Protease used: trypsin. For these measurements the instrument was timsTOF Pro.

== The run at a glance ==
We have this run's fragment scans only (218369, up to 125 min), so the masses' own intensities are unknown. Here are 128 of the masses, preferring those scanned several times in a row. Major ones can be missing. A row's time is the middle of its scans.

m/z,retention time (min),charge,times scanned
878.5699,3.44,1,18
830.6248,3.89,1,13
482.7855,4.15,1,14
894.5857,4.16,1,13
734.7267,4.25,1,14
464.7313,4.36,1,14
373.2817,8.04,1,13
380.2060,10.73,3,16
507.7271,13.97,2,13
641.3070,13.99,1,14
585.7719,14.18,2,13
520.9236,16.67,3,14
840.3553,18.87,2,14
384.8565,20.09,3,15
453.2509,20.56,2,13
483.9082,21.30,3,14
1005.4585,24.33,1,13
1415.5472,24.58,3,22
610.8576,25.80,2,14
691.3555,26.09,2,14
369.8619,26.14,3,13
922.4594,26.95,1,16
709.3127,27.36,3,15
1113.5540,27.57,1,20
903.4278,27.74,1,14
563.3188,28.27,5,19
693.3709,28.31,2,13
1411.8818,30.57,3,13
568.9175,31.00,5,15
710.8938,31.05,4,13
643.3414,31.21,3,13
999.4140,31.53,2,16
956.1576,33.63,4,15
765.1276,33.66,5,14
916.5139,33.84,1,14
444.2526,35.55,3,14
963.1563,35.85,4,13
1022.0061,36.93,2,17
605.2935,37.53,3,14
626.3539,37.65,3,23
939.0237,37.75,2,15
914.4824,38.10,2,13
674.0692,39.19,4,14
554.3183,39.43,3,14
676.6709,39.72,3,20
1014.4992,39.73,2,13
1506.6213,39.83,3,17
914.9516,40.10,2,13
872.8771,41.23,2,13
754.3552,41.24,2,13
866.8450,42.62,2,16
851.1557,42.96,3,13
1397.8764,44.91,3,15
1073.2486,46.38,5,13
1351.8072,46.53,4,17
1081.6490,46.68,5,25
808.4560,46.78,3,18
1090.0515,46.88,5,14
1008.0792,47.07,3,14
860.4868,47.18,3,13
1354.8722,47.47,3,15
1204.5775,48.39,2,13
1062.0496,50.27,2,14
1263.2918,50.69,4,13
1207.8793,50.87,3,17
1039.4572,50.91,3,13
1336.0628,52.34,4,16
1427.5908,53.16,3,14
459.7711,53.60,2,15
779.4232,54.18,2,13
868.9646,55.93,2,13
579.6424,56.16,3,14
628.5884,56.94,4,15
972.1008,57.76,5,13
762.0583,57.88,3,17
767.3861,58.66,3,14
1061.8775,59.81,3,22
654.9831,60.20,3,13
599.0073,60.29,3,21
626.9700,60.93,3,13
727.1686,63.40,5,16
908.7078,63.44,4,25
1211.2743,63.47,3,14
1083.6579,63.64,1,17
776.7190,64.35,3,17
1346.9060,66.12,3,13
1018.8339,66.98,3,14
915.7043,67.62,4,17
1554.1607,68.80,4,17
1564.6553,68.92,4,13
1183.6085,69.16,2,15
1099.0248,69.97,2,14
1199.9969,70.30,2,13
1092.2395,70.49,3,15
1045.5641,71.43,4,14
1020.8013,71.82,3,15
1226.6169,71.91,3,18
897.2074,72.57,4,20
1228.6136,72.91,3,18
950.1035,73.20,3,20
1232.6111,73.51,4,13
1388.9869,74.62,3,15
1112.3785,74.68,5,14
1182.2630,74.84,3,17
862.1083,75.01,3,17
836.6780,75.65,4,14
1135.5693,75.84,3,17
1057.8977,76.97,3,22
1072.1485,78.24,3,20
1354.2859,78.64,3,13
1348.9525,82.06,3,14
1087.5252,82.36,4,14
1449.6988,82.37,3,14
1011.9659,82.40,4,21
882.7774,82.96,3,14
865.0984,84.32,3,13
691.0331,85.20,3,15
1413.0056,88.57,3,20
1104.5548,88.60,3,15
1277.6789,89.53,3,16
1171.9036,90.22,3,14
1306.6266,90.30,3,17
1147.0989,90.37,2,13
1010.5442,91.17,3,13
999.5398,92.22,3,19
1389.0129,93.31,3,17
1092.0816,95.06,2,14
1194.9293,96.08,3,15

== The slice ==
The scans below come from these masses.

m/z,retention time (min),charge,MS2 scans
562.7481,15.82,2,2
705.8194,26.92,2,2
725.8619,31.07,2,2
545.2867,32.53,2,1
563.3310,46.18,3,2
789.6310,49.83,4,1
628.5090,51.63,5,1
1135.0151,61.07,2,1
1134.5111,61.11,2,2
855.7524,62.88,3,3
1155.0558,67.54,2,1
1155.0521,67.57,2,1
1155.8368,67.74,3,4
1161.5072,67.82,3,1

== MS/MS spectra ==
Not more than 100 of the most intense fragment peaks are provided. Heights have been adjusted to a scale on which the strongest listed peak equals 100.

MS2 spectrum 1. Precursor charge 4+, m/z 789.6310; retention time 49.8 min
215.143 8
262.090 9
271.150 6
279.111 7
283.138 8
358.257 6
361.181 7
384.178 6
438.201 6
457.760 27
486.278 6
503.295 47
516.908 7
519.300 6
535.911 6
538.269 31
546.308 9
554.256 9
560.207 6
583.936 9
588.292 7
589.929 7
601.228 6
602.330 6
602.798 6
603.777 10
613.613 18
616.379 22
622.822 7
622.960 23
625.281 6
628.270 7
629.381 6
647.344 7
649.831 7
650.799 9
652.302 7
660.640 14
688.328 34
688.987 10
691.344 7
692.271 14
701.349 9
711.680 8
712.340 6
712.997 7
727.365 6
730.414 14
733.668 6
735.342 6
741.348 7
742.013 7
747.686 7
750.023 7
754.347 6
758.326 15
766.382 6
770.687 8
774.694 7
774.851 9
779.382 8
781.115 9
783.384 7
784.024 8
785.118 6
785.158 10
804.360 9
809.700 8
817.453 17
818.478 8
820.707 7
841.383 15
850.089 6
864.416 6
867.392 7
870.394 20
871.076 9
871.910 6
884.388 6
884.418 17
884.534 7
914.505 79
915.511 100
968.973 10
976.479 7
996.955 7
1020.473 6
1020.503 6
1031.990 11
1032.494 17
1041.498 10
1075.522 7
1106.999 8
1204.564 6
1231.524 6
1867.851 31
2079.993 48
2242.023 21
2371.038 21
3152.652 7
Candidates:
1. KHNHGFM(ox)WN(deam)EHLGYVLTC(cam)PSNLGTGLR (40%)
2. KHNHGFMWN(deam)EH(ox)LGYVLTC(cam)PSNLGTGLR (10%)
3. KHN(deam)HGFM(ox)WNEHLGYVLTC(cam)PSNLGTGLR (10%)
4. KHNHGFM(ox)WNEHLGYVLTC(cam)PSNLGTGLR at M+1 (10%)
5. something unlisted (30%)
Marked peaks, taking the likeliest candidate: [(361.181, "b6^2"), (457.760, "y9^2"), (503.295, "y5"), (516.908, "b12^3"), (535.911, "b13^3"), (588.292, "y11^2"), (616.379, "y6"), (701.349, "y19^3"), (730.414, "y7"), (774.851, "b12^2"), (785.118, "p-H2O^4"), (817.453, "y8"), (914.505, "y9"), (1032.494, "b17-H2O^2"), (1041.498, "b17^2"), (1867.851, "b15"), (2242.023, "b18")]

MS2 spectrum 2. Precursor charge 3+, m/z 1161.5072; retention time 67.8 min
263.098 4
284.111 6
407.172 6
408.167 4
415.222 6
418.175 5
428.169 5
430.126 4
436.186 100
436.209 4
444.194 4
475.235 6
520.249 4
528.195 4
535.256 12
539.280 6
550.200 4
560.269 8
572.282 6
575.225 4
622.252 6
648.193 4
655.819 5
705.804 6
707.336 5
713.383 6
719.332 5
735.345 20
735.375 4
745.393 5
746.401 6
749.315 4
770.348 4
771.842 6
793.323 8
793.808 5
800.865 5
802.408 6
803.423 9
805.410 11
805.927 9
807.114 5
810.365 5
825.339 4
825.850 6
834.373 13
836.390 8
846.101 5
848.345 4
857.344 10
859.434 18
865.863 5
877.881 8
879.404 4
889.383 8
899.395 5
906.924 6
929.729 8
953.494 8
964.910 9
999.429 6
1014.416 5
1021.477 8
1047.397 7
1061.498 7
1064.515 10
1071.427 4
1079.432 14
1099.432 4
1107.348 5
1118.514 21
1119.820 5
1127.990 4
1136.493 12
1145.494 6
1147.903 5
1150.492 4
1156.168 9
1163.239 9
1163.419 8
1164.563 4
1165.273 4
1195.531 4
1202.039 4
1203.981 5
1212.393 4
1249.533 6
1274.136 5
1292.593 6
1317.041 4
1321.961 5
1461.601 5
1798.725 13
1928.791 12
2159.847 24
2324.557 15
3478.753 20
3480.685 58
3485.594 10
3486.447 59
Candidates:
1. QHWGSSISDVMIC(cam)AGGAGATSC(cam)MGDSGGPLVC(cam)EK (90%)
Marked peaks: [(415.222, "int ISDV"), (418.175, "y3-H2O"), (436.186, "y3"), (535.256, "y4"), (745.393, "y6"), (802.408, "y7"), (825.850, "y16-H2O^2"), (859.434, "y8"), (879.404, "b17^2"), (899.395, "b18-NH3^2"), (1061.498, "y10"), (1071.427, "y22^2"), (1118.514, "y11"), (1127.990, "y23^2"), (1249.533, "y12")]

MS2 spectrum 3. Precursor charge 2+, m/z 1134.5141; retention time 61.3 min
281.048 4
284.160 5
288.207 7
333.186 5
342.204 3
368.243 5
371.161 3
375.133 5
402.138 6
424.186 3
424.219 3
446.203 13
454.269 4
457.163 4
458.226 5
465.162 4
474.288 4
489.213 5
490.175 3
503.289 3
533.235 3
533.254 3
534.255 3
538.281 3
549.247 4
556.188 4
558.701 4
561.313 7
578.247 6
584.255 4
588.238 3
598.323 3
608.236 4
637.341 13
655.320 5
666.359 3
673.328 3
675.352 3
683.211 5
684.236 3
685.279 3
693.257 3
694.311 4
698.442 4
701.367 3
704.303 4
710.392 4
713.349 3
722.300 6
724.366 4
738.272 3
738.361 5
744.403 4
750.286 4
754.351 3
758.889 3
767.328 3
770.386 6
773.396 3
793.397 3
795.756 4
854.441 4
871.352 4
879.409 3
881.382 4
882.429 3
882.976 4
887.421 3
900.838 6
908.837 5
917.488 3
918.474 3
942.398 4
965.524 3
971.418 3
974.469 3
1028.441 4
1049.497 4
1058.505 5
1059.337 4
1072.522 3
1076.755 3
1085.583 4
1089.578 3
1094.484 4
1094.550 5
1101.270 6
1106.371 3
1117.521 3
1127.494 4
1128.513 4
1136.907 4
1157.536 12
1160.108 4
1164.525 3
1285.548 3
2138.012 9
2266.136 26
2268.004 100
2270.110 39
Candidates:
1. LTC(cam)AC(cam)SGFTLSSTNM(ox)FWIR (55%)
2. LTC(cam)AC(cam)SGFTLSSTNMFW(ox)IR (5%)
3. something unlisted (40%)
Marked peaks, taking the likeliest candidate: [(288.207, "y2"), (446.203, "b4"), (474.288, "y3"), (588.238, "b5-H2O"), (693.257, "b6"), (750.286, "b7"), (882.429, "y6"), (1157.536, "y9"), (1285.548, "b12"), (2268.004, "p")]

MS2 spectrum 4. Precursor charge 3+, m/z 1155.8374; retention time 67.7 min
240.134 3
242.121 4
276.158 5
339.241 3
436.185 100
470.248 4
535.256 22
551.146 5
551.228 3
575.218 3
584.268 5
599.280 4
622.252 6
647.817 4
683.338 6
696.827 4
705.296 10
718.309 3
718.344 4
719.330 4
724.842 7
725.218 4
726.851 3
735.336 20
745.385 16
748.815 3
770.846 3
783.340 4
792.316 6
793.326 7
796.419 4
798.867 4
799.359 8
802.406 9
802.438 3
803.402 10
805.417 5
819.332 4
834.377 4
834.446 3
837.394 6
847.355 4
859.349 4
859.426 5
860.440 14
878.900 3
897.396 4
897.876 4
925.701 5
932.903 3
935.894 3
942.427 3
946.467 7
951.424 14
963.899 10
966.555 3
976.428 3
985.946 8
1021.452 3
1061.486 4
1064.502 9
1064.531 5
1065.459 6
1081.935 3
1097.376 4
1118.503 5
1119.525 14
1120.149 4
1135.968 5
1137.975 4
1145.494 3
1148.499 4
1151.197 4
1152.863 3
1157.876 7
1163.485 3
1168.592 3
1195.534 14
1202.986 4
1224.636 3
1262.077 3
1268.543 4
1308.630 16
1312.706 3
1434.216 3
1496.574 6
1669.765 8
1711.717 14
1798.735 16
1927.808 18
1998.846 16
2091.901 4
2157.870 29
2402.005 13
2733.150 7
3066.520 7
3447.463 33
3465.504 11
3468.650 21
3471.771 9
Against scan 2, the neutral mass is about 17.01 Da lighter. Recurring here: that scan's y3, y4, y6, y7, y8, y10 and y11.
Candidates:
1. (pyro)-QHWGSSISDVMIC(cam)AGGAGATSC(cam)MGDSGGPLVC(cam)EK (90%)
Marked peaks: [(276.158, "y2"), (436.185, "y3"), (535.256, "y4"), (599.280, "int PLVC(cam)E"), (705.296, "y13^2"), (745.385, "y6"), (748.815, "y14^2"), (802.406, "y7"), (859.426, "y8"), (946.467, "y9"), (976.428, "b20-H2O^2"), (1061.486, "y10"), (1118.503, "y11"), (1202.986, "b24^2")]

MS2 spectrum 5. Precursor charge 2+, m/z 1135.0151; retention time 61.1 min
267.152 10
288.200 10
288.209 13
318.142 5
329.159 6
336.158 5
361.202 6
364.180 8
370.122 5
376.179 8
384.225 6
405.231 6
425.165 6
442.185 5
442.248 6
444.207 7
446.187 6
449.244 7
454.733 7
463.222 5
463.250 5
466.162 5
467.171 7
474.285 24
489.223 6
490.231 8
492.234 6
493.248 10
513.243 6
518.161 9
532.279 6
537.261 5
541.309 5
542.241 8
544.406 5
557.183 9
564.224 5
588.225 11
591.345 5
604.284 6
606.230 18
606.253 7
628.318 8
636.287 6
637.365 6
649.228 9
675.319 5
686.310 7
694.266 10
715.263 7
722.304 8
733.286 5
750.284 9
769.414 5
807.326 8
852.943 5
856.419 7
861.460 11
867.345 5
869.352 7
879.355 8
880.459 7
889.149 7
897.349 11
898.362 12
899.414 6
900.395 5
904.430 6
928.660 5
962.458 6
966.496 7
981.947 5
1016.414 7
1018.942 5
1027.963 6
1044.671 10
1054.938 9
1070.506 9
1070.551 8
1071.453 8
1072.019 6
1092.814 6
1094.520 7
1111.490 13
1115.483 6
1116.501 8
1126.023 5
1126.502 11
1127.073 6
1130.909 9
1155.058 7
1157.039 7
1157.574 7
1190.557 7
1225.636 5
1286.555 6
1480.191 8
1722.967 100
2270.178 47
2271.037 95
Candidates:
1. LTC(cam)AC(cam)SGFTLSSTNM(ox)FWIR at M+1 (70%)
2. something unlisted (30%)
Marked peaks: [(288.200, "y2"), (474.285, "y3"), (588.225, "b5-H2O"), (606.230, "b5"), (750.284, "b7"), (869.352, "a8"), (879.355, "b8-H2O"), (897.349, "b8"), (1018.942, "y17-NH3^2"), (1070.506, "y8"), (1111.490, "b10")]

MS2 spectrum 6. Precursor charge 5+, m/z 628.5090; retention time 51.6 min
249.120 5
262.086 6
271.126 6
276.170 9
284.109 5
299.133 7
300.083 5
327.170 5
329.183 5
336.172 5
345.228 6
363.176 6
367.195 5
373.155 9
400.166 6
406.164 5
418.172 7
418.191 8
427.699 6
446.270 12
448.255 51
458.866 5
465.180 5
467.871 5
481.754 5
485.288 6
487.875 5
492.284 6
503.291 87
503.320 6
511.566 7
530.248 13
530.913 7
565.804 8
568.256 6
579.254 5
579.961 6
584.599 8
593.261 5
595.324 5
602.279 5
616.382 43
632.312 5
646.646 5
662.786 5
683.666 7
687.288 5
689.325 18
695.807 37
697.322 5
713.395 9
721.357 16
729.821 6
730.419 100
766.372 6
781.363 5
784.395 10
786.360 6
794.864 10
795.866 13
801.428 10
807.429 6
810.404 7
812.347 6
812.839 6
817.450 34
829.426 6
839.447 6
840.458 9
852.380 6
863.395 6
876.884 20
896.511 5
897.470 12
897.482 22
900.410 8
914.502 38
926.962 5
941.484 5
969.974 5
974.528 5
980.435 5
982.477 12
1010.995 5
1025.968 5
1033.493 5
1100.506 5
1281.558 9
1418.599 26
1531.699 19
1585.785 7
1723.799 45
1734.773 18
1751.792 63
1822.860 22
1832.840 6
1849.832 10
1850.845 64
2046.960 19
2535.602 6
Candidates:
1. KHNHGFMWNEHLGYVLTC(cam)PSNLGTGLR (99%)
Marked peaks: [(262.086, "int TC(cam)"), (299.133, "int PSN"), (329.183, "int LGTG"), (345.228, "y3"), (363.176, "b3-NH3"), (418.191, "b7-NH3^2"), (446.270, "y4"), (485.288, "y5-H2O"), (503.291, "y5"), (530.248, "b13^3"), (568.256, "b9-NH3^2"), (584.599, "b14^3"), (616.382, "y6"), (713.395, "y7-NH3"), (721.357, "b6"), (730.419, "y7"), (786.360, "b13-NH3^2"), (794.864, "b13^2"), (817.450, "y8"), (852.380, "b7"), (896.511, "y9-H2O"), (897.482, "y9-NH3"), (914.502, "y9"), (982.477, "b16^2"), (1281.558, "b10"), (1418.599, "b11"), (1531.699, "b12"), (1723.799, "a14"), (1734.773, "b14-NH3"), (1751.792, "b14"), (1822.860, "a15"), (1832.840, "b15-H2O"), (1850.845, "b15"), (2046.960, "b17-H2O")]

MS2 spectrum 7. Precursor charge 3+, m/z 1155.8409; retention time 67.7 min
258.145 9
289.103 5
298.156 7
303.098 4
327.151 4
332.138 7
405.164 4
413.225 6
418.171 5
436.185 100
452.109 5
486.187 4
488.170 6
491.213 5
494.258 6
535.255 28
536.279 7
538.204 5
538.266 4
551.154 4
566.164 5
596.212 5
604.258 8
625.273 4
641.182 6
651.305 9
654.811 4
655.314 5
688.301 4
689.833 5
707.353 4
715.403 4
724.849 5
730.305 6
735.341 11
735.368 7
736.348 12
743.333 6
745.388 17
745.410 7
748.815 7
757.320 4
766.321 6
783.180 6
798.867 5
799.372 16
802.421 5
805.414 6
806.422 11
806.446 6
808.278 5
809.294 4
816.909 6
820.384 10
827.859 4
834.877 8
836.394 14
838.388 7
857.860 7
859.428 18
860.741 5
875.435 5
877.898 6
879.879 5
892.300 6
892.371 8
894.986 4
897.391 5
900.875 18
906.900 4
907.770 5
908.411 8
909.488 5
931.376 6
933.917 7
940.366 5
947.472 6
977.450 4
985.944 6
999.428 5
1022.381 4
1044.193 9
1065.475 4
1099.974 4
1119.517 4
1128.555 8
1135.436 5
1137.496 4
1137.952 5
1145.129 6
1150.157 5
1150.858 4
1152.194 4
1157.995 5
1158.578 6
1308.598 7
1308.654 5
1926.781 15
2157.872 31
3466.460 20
Same precursor as scan 4 and at about the same time. Shared peaks include that scan's y3, y4, y6, y7, y8 and y14^2.
Candidates:
1. (pyro)-QHWGSSISDVMIC(cam)AGGAGATSC(cam)MGDSGGPLVC(cam)EK (60%)
2. something unlisted (40%)
Marked peaks: [(258.145, "y2-H2O"), (405.164, "int MIC(cam)"), (418.171, "y3-H2O"), (436.185, "y3"), (491.213, "b9^2"), (535.255, "y4"), (625.273, "y12^2"), (745.388, "y6"), (748.815, "y14^2"), (802.421, "y7"), (859.428, "y8"), (1099.974, "b22-H2O^2"), (1150.157, "p-NH3^3")]

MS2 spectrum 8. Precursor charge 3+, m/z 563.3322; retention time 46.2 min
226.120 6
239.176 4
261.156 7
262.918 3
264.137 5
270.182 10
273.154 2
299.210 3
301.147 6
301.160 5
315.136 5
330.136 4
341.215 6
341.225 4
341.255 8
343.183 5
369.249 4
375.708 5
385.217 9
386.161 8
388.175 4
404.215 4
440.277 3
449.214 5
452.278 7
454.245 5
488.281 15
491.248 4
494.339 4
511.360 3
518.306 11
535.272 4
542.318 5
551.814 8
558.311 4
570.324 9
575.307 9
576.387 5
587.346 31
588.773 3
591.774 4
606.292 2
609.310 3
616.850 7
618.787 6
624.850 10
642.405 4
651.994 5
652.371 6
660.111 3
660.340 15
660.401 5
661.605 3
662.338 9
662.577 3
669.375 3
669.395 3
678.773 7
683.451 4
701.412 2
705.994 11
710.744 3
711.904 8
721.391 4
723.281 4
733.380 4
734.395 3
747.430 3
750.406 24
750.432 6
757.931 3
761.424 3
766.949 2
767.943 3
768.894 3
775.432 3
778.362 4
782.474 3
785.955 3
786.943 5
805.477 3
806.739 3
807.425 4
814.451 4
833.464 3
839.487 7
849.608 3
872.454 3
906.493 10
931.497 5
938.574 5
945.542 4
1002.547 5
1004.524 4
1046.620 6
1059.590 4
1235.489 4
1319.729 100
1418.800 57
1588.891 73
Candidates:
1. VGLVAVDKGVYVLNNK (99%)
Marked peaks: [(261.156, "y2"), (270.182, "b3"), (341.215, "int GLVA"), (341.255, "a4"), (369.249, "b4"), (375.708, "y6^2"), (488.281, "y4"), (542.318, "b11-H2O^2"), (570.324, "y5-NH3"), (575.307, "y10^2"), (587.346, "y5"), (624.850, "y11^2"), (733.380, "y6-NH3"), (750.406, "y6"), (757.931, "y14-NH3^2"), (782.474, "b8"), (785.955, "y15-H2O^2"), (839.487, "b9"), (906.493, "y8"), (938.574, "b10"), (1319.729, "y12"), (1418.800, "y13"), (1588.891, "y15")]

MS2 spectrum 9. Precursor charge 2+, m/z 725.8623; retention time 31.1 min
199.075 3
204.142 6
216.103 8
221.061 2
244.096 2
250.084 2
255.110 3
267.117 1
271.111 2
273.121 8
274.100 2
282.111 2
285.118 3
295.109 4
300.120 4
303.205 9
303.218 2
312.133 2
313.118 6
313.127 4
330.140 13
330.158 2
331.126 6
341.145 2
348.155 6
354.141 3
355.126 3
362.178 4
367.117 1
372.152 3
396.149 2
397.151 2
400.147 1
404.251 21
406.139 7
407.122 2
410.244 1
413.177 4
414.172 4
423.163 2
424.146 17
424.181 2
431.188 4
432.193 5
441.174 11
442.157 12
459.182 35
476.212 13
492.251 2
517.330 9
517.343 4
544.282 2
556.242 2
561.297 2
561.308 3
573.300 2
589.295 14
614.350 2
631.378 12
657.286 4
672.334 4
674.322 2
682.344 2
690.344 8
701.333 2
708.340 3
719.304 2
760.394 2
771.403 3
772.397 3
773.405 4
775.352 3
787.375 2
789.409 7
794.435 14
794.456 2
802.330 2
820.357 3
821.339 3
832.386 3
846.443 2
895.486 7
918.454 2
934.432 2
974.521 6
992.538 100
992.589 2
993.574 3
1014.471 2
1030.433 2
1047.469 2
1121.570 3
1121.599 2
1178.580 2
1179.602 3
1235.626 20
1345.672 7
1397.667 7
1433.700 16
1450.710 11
Candidates:
1. SQGGEPTYNITVGK (99%)
Marked peaks: [(199.075, "b2-NH3"), (255.110, "b3-H2O"), (273.121, "b3"), (303.205, "y3"), (312.133, "b4-H2O"), (313.118, "b4-NH3"), (330.140, "b4"), (341.145, "int GGEP"), (372.152, "int QGGE"), (404.251, "y4"), (431.188, "a5"), (441.174, "b5-H2O"), (442.157, "b5-NH3"), (459.182, "b5"), (476.212, "int PTYN"), (517.330, "y5"), (556.242, "b6"), (561.297, "y10^2"), (589.295, "int PTYNI"), (614.350, "y6-NH3"), (631.378, "y6"), (657.286, "b7"), (682.344, "y13^2"), (690.344, "int PTYNIT"), (794.435, "y7"), (802.330, "b8-H2O"), (820.357, "b8"), (895.486, "y8"), (974.521, "y9-H2O"), (992.538, "y9"), (1030.433, "b10-NH3"), (1047.469, "b10"), (1121.570, "y10"), (1235.626, "y12"), (1345.672, "y13-H2O"), (1450.710, "p")]

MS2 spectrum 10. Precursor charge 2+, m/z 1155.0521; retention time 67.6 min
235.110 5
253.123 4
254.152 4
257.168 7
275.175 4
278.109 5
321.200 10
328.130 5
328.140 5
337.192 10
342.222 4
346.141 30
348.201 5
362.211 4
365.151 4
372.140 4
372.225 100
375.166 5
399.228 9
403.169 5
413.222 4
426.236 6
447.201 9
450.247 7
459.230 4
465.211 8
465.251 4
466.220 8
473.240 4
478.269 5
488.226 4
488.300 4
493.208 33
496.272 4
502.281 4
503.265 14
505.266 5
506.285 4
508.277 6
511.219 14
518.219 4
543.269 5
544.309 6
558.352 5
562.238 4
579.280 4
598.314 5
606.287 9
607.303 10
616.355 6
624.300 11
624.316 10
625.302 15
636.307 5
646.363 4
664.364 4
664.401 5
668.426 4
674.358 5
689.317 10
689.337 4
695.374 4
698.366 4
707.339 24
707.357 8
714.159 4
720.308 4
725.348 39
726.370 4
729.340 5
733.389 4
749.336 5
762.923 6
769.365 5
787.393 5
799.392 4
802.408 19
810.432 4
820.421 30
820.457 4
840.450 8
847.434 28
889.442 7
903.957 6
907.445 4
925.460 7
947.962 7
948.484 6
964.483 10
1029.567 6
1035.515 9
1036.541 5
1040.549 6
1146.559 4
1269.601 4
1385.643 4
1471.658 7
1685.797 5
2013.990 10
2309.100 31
Candidates:
1. EFSFLTLSDAYSTGSSLMPQK (99%)
Marked peaks: [(235.110, "int FS"), (275.175, "y2"), (346.141, "b3-H2O"), (362.211, "int FLT"), (372.225, "y3"), (493.208, "b4-H2O"), (503.265, "y4"), (511.219, "b4"), (606.287, "b5-H2O"), (616.355, "y5"), (624.300, "b5"), (707.339, "b6-H2O"), (725.348, "b6"), (820.421, "b7-H2O"), (847.434, "y8"), (907.445, "b8-H2O"), (925.460, "b8"), (948.484, "y9"), (964.483, "y18-H2O^2"), (1035.515, "y10"), (1146.559, "p-NH3^2"), (1269.601, "y12"), (1471.658, "y14"), (1685.797, "y16"), (2309.100, "p")]

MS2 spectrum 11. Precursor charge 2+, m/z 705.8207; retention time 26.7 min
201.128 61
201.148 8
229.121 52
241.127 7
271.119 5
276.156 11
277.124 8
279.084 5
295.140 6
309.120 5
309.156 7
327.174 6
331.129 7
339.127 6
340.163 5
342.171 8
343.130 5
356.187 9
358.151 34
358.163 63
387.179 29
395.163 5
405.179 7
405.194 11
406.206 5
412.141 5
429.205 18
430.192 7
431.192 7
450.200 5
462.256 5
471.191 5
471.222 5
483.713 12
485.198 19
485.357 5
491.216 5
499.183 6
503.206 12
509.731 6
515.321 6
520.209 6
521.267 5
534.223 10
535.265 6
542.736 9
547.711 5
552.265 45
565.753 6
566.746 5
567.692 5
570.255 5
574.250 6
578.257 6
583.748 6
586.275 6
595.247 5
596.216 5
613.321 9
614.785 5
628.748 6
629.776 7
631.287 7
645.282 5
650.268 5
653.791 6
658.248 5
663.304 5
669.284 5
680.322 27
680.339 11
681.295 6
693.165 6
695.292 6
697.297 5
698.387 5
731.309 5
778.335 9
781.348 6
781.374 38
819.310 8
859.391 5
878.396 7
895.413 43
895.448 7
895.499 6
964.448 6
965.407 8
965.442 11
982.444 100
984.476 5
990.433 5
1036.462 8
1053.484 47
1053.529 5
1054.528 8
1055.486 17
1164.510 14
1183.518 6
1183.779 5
Candidates:
1. DLEASNTQFEEK (99%)
Marked peaks: [(229.121, "b2"), (276.156, "y2"), (358.163, "b3"), (405.179, "int QFE"), (405.194, "y3"), (429.205, "b4"), (534.223, "int QFEE"), (552.265, "y4"), (663.304, "y5-NH3"), (680.322, "y5"), (697.297, "p-NH3^2"), (731.309, "b7"), (781.374, "y6"), (859.391, "b8"), (878.396, "y7-NH3"), (895.413, "y7"), (964.448, "y8-H2O"), (965.407, "y8-NH3"), (982.444, "y8"), (1036.462, "y9-NH3"), (1053.484, "y9"), (1164.510, "y10-H2O")]

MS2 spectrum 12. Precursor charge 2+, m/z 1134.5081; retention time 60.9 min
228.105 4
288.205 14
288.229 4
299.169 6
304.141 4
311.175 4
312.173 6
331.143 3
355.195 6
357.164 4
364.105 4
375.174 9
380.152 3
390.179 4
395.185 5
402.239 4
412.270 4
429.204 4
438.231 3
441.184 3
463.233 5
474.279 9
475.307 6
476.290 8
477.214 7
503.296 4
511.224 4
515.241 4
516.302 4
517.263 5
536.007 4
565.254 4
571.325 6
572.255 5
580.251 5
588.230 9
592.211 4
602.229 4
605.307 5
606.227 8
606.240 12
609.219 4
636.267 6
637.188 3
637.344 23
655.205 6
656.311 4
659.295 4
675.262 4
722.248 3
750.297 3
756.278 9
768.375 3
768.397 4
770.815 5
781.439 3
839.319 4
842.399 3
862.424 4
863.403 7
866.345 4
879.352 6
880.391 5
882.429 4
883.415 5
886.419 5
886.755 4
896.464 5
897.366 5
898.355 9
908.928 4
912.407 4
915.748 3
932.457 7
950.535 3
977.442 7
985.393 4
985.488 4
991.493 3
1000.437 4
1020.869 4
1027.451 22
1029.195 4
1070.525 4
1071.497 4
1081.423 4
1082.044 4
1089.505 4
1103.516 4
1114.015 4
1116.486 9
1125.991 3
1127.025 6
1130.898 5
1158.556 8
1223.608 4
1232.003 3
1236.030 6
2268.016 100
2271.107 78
Candidates:
1. LTC(cam)AC(cam)SGFTLSSTNM(ox)FWIR (90%)
Marked peaks: [(288.205, "y2"), (357.164, "b3-H2O"), (375.174, "b3"), (474.279, "y3"), (588.230, "b5-H2O"), (606.240, "b5"), (675.262, "b6-H2O"), (750.297, "b7"), (768.397, "y5"), (879.352, "b8-H2O"), (882.429, "y6"), (897.366, "b8"), (1027.451, "y17^2"), (1070.525, "y8"), (1125.991, "p-NH3^2")]

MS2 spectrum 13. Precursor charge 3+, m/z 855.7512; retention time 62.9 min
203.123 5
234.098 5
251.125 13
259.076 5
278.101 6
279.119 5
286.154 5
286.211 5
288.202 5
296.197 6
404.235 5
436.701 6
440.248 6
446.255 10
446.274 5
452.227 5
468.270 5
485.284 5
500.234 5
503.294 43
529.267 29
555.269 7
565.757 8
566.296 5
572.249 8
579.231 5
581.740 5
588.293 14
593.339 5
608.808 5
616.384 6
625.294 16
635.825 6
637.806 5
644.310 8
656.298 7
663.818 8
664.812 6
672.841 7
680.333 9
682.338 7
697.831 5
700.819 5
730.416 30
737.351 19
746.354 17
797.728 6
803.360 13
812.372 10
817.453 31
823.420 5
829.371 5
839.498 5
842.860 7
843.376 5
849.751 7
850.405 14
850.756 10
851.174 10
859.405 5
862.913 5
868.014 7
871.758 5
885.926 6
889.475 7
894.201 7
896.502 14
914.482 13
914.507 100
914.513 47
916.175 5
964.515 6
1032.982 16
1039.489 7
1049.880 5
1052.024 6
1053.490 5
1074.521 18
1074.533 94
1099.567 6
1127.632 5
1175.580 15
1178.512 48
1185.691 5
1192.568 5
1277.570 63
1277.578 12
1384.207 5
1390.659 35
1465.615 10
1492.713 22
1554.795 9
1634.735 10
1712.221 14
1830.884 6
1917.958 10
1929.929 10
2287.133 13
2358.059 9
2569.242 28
Compared with scan 6, this peptide measures about 573.28 Da lighter. The peaks in common include scan 6's y4, y5, y6, y7, y8 and y9. Shifted by that mass: that scan's b14 to 1178.512 (b9 here), b15 to 1277.578 (b10 here).
Candidates:
1. FMWNEHLGYVLTC(cam)PSNLGTGLR (99%)
Marked peaks: [(251.125, "a2"), (279.119, "b2"), (288.202, "y2"), (446.274, "y4"), (485.284, "y5-H2O"), (503.294, "y5"), (529.267, "y10-NH3^2"), (579.231, "b4"), (588.293, "y11^2"), (616.384, "y6"), (635.825, "y12-H2O^2"), (730.416, "y7"), (737.351, "b12-H2O^2"), (746.354, "b12^2"), (817.453, "y8"), (849.751, "p-H2O^3"), (896.502, "y9-H2O"), (914.507, "y9"), (1074.533, "y10"), (1175.580, "y11"), (1178.512, "b9"), (1277.578, "b10"), (1390.659, "b11"), (1634.735, "b13-NH3"), (2287.133, "y20")]

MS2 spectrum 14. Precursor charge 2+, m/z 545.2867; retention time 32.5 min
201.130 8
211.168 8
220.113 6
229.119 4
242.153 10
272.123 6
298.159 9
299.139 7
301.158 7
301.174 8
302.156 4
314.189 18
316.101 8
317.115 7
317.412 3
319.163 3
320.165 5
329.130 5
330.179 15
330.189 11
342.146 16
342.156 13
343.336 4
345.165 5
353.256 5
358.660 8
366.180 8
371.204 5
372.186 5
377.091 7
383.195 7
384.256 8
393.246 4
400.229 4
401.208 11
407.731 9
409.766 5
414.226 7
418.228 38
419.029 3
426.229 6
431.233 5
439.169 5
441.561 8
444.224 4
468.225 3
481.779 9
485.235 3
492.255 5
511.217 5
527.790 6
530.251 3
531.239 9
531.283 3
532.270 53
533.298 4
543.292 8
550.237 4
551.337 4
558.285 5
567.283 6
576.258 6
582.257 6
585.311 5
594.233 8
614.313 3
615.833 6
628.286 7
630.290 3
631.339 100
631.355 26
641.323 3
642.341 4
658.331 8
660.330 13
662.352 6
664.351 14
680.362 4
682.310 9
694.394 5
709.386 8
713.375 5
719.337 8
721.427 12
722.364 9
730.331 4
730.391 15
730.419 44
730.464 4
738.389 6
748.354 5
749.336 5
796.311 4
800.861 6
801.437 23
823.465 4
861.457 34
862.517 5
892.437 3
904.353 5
Candidates:
1. EVMVVNVGDK (98%)
Marked peaks: [(229.119, "b2"), (272.123, "int VGD"), (319.163, "y3"), (342.146, "b3-H2O"), (401.208, "y4-NH3"), (418.228, "y4"), (431.233, "y8^2"), (532.270, "y5"), (558.285, "b5"), (614.313, "y6-NH3"), (631.339, "y6"), (713.375, "y7-NH3"), (730.419, "y7"), (861.457, "y8")]

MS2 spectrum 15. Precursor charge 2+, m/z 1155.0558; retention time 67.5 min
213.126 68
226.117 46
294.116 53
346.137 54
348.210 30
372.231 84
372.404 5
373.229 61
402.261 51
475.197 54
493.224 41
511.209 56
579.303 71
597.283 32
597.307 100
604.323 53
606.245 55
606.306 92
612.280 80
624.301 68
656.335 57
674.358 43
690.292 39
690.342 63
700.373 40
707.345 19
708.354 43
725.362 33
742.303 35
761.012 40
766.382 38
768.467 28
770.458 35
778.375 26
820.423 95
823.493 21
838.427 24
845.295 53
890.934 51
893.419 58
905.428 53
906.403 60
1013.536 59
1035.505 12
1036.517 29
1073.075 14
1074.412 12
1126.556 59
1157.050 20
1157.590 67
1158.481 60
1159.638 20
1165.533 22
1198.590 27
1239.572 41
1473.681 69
Same precursor as scan 10 and at about the same time. Recurring here: scan 10's b4, b5, b6, y3 and y10.
Candidates:
1. EFSFLTLSDAYSTGSSLMPQK (90%)
Marked peaks: [(346.137, "b3-H2O"), (372.231, "y3"), (511.209, "b4"), (624.301, "b5"), (707.345, "b6-H2O"), (725.362, "b6"), (820.423, "b7-H2O"), (838.427, "b7"), (890.934, "y17-H2O^2"), (1035.505, "y10"), (1198.590, "y11")]

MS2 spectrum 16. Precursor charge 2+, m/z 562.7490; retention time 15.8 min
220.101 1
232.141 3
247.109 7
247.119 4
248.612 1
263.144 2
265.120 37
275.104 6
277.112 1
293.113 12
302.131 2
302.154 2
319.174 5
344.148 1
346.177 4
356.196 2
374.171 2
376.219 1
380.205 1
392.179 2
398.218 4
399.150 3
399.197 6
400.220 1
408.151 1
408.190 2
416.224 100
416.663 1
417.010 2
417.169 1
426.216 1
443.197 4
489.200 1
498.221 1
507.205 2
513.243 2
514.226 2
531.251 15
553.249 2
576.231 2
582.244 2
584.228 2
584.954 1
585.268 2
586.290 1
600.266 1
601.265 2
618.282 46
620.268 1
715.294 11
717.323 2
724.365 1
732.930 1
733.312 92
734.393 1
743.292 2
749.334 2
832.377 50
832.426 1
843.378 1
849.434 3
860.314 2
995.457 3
Candidates:
1. DYLDSDPSGR (98%)
Marked peaks: [(232.141, "y2"), (319.174, "y3"), (374.171, "b3-H2O"), (392.179, "b3"), (398.218, "y4-H2O"), (399.197, "y4-NH3"), (416.224, "y4"), (489.200, "b4-H2O"), (507.205, "b4"), (513.243, "y5-H2O"), (514.226, "y5-NH3"), (531.251, "y5"), (576.231, "b5-H2O"), (600.266, "y6-H2O"), (601.265, "y6-NH3"), (618.282, "y6"), (715.294, "y7-H2O"), (733.312, "y7")]

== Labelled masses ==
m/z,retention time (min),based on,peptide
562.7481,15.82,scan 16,DYLDSDPSGR
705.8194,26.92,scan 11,DLEASNTQFEEK
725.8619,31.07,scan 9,SQGGEPTYNITVGK
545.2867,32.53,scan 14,EVMVVNVGDK
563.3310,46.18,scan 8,VGLVAVDKGVYVLNNK
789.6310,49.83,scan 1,KHNHGFM(ox)WN(deam)EHLGYVLTC(cam)PSNLGTGLR (only a guess)
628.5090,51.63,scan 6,KHNHGFMWNEHLGYVLTC(cam)PSNLGTGLR
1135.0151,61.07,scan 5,LTC(cam)AC(cam)SGFTLSSTNM(ox)FWIR at M+1 (uncertain)
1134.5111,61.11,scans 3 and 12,LTC(cam)AC(cam)SGFTLSSTNM(ox)FWIR
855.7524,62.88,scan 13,FMWNEHLGYVLTC(cam)PSNLGTGLR
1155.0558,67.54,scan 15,EFSFLTLSDAYSTGSSLMPQK
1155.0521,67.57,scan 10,EFSFLTLSDAYSTGSSLMPQK
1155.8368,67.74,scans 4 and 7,(pyro)-QHWGSSISDVMIC(cam)AGGAGATSC(cam)MGDSGGPLVC(cam)EK
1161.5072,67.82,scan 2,QHWGSSISDVMIC(cam)AGGAGATSC(cam)MGDSGGPLVC(cam)EK